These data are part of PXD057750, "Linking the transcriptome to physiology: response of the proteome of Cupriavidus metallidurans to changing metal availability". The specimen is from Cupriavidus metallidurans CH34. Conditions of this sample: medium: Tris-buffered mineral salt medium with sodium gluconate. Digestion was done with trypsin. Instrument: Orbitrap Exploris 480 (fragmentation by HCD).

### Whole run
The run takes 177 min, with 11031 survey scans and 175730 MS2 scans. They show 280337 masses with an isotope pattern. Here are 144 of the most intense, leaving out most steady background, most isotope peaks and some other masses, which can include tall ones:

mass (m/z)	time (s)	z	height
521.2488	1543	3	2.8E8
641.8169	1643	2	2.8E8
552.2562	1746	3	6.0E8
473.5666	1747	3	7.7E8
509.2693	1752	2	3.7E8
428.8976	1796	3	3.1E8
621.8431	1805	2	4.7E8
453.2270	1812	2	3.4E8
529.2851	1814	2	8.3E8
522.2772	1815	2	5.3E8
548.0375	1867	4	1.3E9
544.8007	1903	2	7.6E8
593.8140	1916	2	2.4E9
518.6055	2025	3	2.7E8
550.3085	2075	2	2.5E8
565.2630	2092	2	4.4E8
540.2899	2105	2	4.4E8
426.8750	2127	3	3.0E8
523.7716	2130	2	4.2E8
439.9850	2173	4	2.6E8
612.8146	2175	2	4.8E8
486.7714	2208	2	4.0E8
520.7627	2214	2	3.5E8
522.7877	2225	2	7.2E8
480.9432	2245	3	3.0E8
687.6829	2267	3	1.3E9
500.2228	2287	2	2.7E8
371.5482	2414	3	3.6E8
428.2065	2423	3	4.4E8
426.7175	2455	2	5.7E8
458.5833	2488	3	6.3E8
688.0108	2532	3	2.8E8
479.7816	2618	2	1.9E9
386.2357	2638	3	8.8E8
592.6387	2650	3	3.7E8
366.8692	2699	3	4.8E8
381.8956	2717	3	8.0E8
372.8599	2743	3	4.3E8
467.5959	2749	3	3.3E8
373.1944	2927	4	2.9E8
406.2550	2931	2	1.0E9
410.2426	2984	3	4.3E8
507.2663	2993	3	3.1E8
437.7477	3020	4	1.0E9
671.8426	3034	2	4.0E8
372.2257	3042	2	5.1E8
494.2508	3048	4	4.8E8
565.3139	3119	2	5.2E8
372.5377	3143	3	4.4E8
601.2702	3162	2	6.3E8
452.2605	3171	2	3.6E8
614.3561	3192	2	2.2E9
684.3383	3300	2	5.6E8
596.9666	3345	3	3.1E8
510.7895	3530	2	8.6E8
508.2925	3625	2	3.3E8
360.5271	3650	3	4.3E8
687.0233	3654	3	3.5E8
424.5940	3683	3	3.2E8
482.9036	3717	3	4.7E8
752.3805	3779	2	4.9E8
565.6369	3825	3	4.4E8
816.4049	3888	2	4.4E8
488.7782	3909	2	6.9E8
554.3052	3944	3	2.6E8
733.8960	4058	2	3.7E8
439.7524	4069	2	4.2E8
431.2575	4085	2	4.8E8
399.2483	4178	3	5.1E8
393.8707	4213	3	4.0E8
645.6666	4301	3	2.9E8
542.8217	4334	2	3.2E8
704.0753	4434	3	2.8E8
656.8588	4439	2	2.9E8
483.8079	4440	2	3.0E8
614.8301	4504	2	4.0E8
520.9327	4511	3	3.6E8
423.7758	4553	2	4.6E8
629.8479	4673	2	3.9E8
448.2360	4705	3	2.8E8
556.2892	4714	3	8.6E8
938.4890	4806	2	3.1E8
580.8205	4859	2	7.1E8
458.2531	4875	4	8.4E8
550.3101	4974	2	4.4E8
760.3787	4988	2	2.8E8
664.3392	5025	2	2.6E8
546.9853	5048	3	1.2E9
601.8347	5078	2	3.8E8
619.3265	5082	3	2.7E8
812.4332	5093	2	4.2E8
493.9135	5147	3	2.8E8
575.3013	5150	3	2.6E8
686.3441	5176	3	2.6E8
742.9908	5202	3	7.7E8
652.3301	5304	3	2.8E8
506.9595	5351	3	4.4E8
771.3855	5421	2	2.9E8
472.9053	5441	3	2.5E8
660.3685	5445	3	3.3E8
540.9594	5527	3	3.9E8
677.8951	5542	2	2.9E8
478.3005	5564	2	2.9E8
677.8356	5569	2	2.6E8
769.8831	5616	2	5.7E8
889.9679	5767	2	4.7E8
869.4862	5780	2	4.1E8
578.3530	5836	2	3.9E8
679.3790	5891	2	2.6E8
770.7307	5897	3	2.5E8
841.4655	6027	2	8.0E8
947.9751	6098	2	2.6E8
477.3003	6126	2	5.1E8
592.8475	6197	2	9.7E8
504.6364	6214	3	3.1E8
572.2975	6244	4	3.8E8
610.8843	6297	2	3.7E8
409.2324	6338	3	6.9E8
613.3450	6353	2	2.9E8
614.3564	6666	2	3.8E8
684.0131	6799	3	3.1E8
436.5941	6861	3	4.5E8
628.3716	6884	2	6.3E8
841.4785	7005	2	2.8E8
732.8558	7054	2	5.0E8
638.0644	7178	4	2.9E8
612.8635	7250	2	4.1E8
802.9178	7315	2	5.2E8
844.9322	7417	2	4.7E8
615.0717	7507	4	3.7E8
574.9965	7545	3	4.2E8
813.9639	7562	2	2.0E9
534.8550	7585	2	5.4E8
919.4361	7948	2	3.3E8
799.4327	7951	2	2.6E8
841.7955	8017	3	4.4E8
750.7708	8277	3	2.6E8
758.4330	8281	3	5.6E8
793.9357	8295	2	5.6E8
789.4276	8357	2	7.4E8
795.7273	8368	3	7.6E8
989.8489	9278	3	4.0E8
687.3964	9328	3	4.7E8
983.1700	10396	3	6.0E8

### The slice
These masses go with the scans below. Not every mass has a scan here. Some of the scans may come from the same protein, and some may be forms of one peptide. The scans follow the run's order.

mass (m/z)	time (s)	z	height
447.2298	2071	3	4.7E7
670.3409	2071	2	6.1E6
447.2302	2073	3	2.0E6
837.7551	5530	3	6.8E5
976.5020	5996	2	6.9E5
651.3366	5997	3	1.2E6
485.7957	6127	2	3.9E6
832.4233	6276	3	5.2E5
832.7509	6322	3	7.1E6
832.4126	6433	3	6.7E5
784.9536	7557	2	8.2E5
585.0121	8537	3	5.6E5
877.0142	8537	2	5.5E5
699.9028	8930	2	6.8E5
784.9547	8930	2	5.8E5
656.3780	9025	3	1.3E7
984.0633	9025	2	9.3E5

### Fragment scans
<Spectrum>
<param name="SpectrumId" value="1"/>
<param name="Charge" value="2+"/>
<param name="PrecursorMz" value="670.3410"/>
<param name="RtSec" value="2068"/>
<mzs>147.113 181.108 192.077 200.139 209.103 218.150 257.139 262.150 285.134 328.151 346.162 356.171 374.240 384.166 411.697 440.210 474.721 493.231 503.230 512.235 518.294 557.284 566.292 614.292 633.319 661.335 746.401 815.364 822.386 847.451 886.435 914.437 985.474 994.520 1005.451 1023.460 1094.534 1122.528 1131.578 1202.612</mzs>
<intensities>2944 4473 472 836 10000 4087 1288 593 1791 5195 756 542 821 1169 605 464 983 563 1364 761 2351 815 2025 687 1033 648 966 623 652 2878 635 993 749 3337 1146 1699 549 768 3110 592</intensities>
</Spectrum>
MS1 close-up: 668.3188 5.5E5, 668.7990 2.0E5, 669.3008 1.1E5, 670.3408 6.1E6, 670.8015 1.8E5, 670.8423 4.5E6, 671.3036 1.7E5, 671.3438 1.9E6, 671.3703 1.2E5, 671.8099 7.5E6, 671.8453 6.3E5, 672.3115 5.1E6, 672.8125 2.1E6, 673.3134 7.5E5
Proposed sequence: HAHFTLDGSGVAK
Estimated probability: 0.99
Source protein: Fumarate hydratase class I (fumA, Q1LL24)
Peak labels:
y1 147.113
y2 218.150
y4 374.240
y6 518.294
y7 633.319
y8 746.401
y9 847.451
y10 994.520
y11 1131.578
y11++ 566.292
y12 1202.612
b2 209.103
b3 346.162
b4 493.231
b7 822.386
b7++ 411.697
b8++ 440.210
b10 1023.460
b10++ 512.235
b11 1122.528
y2-H2O 200.139
y11-H2O++ 557.284
b3-H2O 328.151
b9-H2O++ 474.721
b10-H2O 1005.451
b10-H2O++ 503.230
a2 181.108
a11 1094.534
parent-H2O++ 661.335
internal-HF-CO 257.139
internal-HF 285.134
internal-AHF 356.171

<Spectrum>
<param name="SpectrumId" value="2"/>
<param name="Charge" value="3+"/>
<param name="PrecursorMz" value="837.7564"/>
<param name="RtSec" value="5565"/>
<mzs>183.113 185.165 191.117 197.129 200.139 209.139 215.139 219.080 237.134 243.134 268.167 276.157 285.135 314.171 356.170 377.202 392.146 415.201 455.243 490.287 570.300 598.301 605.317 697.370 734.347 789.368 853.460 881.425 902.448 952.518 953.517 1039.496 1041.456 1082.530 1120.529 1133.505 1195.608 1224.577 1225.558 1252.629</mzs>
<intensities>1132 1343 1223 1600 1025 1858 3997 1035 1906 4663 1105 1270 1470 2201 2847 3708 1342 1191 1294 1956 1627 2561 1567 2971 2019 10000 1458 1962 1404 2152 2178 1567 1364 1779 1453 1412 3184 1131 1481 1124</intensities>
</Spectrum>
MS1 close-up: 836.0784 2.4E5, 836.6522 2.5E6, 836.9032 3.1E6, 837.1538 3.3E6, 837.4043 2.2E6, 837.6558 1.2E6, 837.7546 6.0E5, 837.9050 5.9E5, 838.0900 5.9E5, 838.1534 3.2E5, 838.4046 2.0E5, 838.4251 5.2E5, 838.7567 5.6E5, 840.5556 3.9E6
Proposed sequence: VLDYPTHAANLPVAM[+15.9949]IPNC[+57.0215]AATR
Estimated probability: 0.60
Source protein: Fumarate hydratase class I (fumA, Q1LL24), if the peptide is right
Peak labels:
y7 789.368
y8 902.448
y10 1120.529
b10 1082.530
b11 1195.608
b11++ 598.301
b5-H2O 570.300
a2 185.165
internal-PVA 268.167
internal-PVAM[+15.9949] 415.201

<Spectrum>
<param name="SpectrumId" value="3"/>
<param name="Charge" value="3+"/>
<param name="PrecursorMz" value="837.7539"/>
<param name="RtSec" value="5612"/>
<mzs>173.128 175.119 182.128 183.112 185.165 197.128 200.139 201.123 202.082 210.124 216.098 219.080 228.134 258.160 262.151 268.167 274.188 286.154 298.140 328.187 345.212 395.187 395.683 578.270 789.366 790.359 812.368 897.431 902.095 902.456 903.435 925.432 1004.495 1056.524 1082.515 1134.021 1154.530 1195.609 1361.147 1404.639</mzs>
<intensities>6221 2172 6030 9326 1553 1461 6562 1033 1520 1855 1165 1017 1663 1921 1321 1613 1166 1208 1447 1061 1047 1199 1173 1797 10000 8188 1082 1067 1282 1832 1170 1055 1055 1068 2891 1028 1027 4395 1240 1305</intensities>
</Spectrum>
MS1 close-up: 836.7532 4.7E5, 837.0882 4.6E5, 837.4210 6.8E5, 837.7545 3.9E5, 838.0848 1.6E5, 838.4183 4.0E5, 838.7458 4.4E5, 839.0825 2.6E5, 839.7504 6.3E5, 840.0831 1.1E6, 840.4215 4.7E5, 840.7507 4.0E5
Proposed sequence: VLDYPTHAANLPVAM[+15.9949]IPNC[+57.0215]AATR
Estimated probability: 0.90
Source protein: Fumarate hydratase class I (fumA, Q1LL24)
Peak labels:
y1 175.119
y5 578.270
y7 789.366
y7++ 395.187
y8 902.456
b3 328.187
b10 1082.515
b11 1195.609
y10-CH4SO 1056.524
y17-NH3++ 903.435
a2 185.165
internal-PVA 268.167

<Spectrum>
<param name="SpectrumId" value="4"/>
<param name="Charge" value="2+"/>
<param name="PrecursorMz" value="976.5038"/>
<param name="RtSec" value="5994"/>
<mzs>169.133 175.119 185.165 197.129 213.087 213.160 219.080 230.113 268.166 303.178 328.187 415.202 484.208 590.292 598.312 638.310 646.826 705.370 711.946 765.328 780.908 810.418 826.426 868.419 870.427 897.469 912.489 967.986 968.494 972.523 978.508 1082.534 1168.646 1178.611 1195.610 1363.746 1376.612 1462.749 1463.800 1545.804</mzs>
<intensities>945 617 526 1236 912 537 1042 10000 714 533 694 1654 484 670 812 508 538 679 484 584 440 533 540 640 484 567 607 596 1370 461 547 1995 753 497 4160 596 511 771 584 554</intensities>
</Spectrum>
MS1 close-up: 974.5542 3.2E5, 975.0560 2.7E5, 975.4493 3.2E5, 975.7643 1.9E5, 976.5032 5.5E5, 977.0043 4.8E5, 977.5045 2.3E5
Compared with scan 3, the neutral mass is about 559.25 Da lighter. Shared peaks include that scan's b3, b10 and b11. Shifted by that mass: scan 3's y7 to 230.113 (y2 here).
Proposed sequence: VLDYPTHAANLPVAM[+15.9949]IPN
Estimated probability: 0.99
Source protein: Fumarate hydratase class I (fumA, Q1LL24)
Peak labels:
y2 230.113
y16++ 870.427
b2 213.160
b3 328.187
b7 826.426
b9 968.494
b10 1082.534
b11 1195.610
b11++ 598.312
b12++ 646.826
b14 1462.749
y2-NH3 213.087
b12-NH3++ 638.310
b15-CH4SO 1545.804
a2 185.165
parent-NH3++ 967.986
internal-PV-CO 169.133
internal-PV 197.129
internal-AM[+15.9949] 219.080
internal-PVA 268.166
internal-PVAM[+15.9949] 415.202

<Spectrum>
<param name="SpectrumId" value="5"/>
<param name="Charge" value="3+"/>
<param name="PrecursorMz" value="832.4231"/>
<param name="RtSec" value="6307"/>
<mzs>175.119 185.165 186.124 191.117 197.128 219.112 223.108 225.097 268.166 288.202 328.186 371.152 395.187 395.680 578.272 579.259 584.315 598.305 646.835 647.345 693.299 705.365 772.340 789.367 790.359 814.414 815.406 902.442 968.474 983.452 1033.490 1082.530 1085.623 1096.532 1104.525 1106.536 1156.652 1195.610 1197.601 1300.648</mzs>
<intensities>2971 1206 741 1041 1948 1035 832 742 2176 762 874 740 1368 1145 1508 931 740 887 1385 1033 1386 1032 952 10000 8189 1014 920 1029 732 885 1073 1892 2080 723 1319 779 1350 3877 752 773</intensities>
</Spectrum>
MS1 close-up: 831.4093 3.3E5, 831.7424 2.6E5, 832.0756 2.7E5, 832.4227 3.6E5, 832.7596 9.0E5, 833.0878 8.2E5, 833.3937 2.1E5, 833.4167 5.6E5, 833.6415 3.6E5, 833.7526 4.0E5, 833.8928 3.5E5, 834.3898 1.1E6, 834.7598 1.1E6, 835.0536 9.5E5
Compared with scan 3, this peptide measures about 15.99 Da lighter. The peaks in common include that scan's b3, b10, b11, y1, y5, y7, y7++ and y8.
Proposed sequence: VLDYPTHAANLPVAMIPNC[+57.0215]AATR
Estimated probability: 0.99
Source protein: Fumarate hydratase class I (fumA, Q1LL24)
Peak labels:
y1 175.119
y5 578.272
y7 789.367
y7++ 395.187
y8 902.442
y9 1033.490
y10 1104.525
y12 1300.648
b3 328.186
b9 968.474
b10 1082.530
b11 1195.610
b11++ 598.305
b12++ 646.835
y7-NH3 772.340
a2 185.165
internal-PV 197.128
internal-PVA 268.166

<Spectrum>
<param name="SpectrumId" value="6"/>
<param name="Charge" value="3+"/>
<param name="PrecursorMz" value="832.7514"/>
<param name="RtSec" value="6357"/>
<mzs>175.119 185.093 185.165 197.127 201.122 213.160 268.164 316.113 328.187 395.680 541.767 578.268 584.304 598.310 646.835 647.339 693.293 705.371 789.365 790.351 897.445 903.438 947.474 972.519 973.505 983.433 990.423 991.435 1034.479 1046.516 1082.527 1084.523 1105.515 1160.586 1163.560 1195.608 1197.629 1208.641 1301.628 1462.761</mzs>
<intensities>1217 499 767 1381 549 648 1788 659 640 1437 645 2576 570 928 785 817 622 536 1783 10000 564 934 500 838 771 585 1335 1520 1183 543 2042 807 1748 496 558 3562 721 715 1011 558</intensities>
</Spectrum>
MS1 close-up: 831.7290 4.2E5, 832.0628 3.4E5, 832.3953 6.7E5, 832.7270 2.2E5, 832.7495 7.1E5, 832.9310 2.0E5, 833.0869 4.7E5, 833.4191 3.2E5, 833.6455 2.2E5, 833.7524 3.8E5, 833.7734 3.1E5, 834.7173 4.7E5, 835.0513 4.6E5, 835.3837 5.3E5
Against scan 5, the neutral mass is about 0.98 Da heavier. The peaks in common include that scan's b3, b10, b11, b11++, b12++, y1 and y5. Moved by the same mass, divided by the ion's charge: that scan's y7 to 790.351, y7++ to 395.680, y8 to 903.438, y9 to 1034.479, y10 to 1105.515.
Proposed sequence: VLDYPTHAANLPVAMIPN[+0.9840]C[+57.0215]AATR
Estimated probability: 0.99
Source protein: Fumarate hydratase class I (fumA, Q1LL24)
Peak labels:
y1 175.119
y5 578.268
y6 693.293
y7 790.351
y7++ 395.680
y8 903.438
y9 1034.479
y10 1105.515
y12 1301.628
b2 213.160
b3 328.187
b8 897.445
b10 1082.527
b10++ 541.767
b11 1195.608
b11++ 598.310
b12++ 646.835
b14 1462.761
a2 185.165
internal-PV 197.127
internal-PVA 268.164
b12++ 13C 647.339

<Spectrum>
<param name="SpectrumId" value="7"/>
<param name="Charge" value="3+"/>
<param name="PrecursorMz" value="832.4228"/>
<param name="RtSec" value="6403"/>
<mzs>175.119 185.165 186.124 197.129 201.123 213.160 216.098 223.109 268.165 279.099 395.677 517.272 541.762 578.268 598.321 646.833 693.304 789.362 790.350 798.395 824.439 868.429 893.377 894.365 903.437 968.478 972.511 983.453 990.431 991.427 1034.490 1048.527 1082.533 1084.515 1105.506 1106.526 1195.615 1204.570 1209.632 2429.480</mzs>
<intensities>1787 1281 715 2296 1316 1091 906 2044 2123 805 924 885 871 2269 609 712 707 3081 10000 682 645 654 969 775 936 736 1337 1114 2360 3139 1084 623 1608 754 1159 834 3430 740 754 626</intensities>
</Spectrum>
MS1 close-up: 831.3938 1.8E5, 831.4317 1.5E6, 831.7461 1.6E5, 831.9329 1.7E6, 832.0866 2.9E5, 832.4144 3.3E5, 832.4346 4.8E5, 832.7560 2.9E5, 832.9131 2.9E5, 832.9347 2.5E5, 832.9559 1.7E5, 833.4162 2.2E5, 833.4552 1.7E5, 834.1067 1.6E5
Same precursor as scan 5, but 2 min later. Recurring here: that scan's b9, b10, b11, b12++, y1, y5 and y7.
Proposed sequence: VLDYPTHAANLPVAMIPNC[+57.0215]AATR
Estimated probability: 0.90
Source protein: Fumarate hydratase class I (fumA, Q1LL24)
Peak labels:
y1 175.119
y5 578.268
y7 789.362
b2 213.160
b9 968.478
b10 1082.533
b10++ 541.762
b11 1195.615
b12++ 646.833
a2 185.165
internal-PVA 268.165

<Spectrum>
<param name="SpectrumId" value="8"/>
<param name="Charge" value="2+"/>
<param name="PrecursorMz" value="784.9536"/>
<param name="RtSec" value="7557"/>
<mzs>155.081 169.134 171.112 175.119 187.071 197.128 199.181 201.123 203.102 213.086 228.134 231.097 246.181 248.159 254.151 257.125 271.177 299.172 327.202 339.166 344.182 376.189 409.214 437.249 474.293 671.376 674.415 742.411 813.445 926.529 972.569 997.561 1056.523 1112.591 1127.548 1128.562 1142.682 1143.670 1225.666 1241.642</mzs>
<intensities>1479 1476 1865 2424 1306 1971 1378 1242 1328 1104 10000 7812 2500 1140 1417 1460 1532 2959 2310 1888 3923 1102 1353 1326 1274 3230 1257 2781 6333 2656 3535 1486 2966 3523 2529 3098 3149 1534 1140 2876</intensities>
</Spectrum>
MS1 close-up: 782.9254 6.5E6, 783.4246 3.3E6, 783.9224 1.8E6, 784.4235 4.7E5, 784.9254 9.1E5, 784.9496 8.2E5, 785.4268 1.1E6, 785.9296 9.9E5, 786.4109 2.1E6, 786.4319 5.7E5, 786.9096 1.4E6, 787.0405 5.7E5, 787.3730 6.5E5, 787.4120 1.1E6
Proposed sequence: GIGAQGLGGLATVLDVK
Estimated probability: 0.99
Source protein: Fumarate hydratase class I (fumA, Q1LL24)
Peak labels:
y2 246.181
y4 474.293
y6 674.415
y10 972.569
y12 1142.682
b2 171.112
b3 228.134
b4 299.172
y3-NH3 344.182
b5-H2O 409.214
a4 271.177
internal-GAQ 257.125

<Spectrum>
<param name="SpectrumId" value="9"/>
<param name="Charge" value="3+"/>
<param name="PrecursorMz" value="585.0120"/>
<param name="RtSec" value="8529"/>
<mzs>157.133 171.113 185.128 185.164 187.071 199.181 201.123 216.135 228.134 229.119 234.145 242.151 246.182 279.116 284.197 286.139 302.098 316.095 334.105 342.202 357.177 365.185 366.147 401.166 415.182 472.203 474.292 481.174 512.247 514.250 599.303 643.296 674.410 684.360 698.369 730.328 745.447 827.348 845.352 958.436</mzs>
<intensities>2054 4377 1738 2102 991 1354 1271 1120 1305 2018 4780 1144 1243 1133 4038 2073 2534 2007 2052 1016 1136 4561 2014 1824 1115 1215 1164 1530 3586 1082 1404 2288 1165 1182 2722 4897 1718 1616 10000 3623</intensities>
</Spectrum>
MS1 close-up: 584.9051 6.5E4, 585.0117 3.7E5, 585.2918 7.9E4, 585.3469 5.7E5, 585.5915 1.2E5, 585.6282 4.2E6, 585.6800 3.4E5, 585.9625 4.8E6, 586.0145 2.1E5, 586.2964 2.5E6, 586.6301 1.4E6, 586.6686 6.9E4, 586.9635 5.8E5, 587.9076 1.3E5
Compared with scan 8, the neutral mass is about 184.12 Da heavier. The peaks in common include scan 8's y2, y4 and y6.
Proposed sequence: ALGIGAQGLGGLATVLDVK
Estimated probability: 0.90
Source protein: Fumarate hydratase class I (fumA, Q1LL24)
Peak labels:
y2 246.182
y4 474.292
y6 674.410
y7 745.447
b2 185.128
b3 242.151
a2 157.133

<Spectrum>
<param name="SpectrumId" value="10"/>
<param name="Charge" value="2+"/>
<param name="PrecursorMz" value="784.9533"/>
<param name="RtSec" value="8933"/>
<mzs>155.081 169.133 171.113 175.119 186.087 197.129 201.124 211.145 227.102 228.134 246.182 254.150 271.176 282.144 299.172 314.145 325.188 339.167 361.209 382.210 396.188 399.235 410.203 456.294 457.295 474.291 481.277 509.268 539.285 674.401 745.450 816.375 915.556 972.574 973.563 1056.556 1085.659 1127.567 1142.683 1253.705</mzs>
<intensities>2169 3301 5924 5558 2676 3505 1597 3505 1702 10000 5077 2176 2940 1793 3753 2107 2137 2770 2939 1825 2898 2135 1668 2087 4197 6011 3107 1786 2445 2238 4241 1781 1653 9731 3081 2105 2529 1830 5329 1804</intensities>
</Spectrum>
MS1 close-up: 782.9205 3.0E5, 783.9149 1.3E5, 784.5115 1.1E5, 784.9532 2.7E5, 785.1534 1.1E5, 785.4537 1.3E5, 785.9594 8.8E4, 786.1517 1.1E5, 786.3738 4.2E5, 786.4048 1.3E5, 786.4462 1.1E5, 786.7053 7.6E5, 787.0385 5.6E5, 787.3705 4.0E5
Same precursor as scan 8, but 23 min later. Shared peaks include scan 8's b2, b3, b4, y2, y4, y6, y10 and y12.
Proposed sequence: GIGAQGLGGLATVLDVK
Estimated probability: 0.99
Source protein: Fumarate hydratase class I (fumA, Q1LL24)
Peak labels:
y2 246.182
y3 361.209
y4 474.291
y6 674.401
y7 745.450
y9 915.556
y10 972.574
y11 1085.659
y12 1142.683
b2 171.113
b3 228.134
b4 299.172
y13-NH3 1253.705
b5-NH3 410.203
a4 271.176
internal-QG 186.087
internal-TV 201.124
internal-GAQG 314.145

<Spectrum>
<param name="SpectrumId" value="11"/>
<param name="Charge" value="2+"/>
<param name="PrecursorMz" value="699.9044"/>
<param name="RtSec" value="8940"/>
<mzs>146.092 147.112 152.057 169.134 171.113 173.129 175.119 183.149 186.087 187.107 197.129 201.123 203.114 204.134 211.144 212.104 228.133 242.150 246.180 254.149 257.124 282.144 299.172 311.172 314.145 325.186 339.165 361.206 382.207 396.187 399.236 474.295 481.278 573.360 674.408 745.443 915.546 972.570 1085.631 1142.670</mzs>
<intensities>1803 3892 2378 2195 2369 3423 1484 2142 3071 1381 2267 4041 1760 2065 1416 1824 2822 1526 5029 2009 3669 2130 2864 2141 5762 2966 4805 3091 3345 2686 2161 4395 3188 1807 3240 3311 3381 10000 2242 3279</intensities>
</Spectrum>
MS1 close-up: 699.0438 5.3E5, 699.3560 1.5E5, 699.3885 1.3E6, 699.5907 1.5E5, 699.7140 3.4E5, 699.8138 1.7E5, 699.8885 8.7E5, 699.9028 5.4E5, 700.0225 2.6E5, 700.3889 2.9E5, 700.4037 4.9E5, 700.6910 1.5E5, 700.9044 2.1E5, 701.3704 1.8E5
Compared with scan 10, this peptide measures about 170.10 Da lighter. The two peak together, so the shorter may have broken off the longer in the ion source. Shared peaks include scan 10's y2, y3, y4, y6, y7, y9, y10 and y12.
Proposed sequence: GAQGLGGLATVLDVK
Estimated probability: 0.99
Source protein: Fumarate hydratase class I (fumA, Q1LL24)
Peak labels:
y1 147.112
y2 246.180
y3 361.206
y4 474.295
y5 573.360
y6 674.408
y7 745.443
y9 915.546
y10 972.570
y12 1142.670
b3 257.124
b4 314.145
internal-GL 171.113
internal-TV-CO 173.129
internal-QG 186.087
internal-TV 201.123
internal-GLG 228.133
internal-GLA 242.150
internal-QGL 299.172

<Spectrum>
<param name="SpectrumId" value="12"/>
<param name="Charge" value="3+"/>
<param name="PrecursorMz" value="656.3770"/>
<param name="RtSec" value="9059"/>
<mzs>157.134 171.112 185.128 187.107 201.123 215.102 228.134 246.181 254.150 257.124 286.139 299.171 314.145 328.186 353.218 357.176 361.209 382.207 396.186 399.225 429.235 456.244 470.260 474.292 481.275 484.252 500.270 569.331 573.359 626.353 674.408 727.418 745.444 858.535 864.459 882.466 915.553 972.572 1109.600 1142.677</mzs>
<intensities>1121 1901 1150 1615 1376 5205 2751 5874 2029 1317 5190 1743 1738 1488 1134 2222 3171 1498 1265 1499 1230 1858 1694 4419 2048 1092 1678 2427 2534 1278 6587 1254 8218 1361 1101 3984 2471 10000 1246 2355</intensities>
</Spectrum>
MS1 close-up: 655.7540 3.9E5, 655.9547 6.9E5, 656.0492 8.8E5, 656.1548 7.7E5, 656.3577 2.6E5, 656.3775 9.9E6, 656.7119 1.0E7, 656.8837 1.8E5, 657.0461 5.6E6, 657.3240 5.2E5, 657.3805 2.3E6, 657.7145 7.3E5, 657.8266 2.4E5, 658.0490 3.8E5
Against scan 9, the neutral mass is about 214.09 Da heavier. Recurring here: that scan's y2, y4, y6 and y7. Moved by the same mass: that scan's b2 to 399.225 (b4 here), b3 to 456.244 (b5 here).
Proposed sequence: VN[+0.9840]ALGIGAQGLGGLATVLDVK
Estimated probability: 0.95
Source protein: Fumarate hydratase class I (fumA, Q1LL24)
Peak labels:
y2 246.181
y3 361.209
y4 474.292
y5 573.359
y6 674.408
y7 745.444
y8 858.535
y9 915.553
y10 972.572
y12 1142.677
b2 215.102
b3 286.139
b4 399.225
b5 456.244
b6 569.331
b7 626.353
b10 882.466
b13 1109.600
b10-H2O 864.459
a2 187.107
internal-AL-CO 157.134
internal-LG 171.112
internal-AL 185.128
internal-TV 201.123
internal-GIG 228.134
internal-GAQ 257.124
internal-QGL 299.171
internal-GAQG 314.145
internal-VLD 328.186
internal-N[+0.9840]ALG 357.176
internal-TVLD 429.235

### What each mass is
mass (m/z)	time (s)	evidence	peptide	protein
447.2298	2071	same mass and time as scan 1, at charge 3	HAHFTLDGSGVAK	fumA
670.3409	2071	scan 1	HAHFTLDGSGVAK	fumA
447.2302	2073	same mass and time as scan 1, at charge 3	HAHFTLDGSGVAK	fumA
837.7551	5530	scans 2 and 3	VLDYPTHAANLPVAM[+15.9949]IPNC[+57.0215]AATR	fumA
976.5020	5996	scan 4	VLDYPTHAANLPVAM[+15.9949]IPN	fumA
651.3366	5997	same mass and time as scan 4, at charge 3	VLDYPTHAANLPVAM[+15.9949]IPN	fumA
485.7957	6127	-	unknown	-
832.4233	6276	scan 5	VLDYPTHAANLPVAMIPNC[+57.0215]AATR	fumA
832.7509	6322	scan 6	VLDYPTHAANLPVAMIPN[+0.9840]C[+57.0215]AATR	fumA
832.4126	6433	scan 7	VLDYPTHAANLPVAMIPNC[+57.0215]AATR	fumA
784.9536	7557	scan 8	GIGAQGLGGLATVLDVK	fumA
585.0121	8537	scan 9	ALGIGAQGLGGLATVLDVK	fumA
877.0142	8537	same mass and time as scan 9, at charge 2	ALGIGAQGLGGLATVLDVK	fumA
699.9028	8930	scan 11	GAQGLGGLATVLDVK	fumA
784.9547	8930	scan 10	GIGAQGLGGLATVLDVK	fumA
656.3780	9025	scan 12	VN[+0.9840]ALGIGAQGLGGLATVLDVK	fumA
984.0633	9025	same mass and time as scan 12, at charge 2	VN[+0.9840]ALGIGAQGLGGLATVLDVK	fumA

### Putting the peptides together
- Scans 1, 3, 4, 5, 6, 7, 8, 9, 10, 11 and 12: 7 peptides of Fumarate hydratase class I (fumA, Q1LL24). These scans cover residues 252-308 of its 521 residues. Scan 2 may belong here too.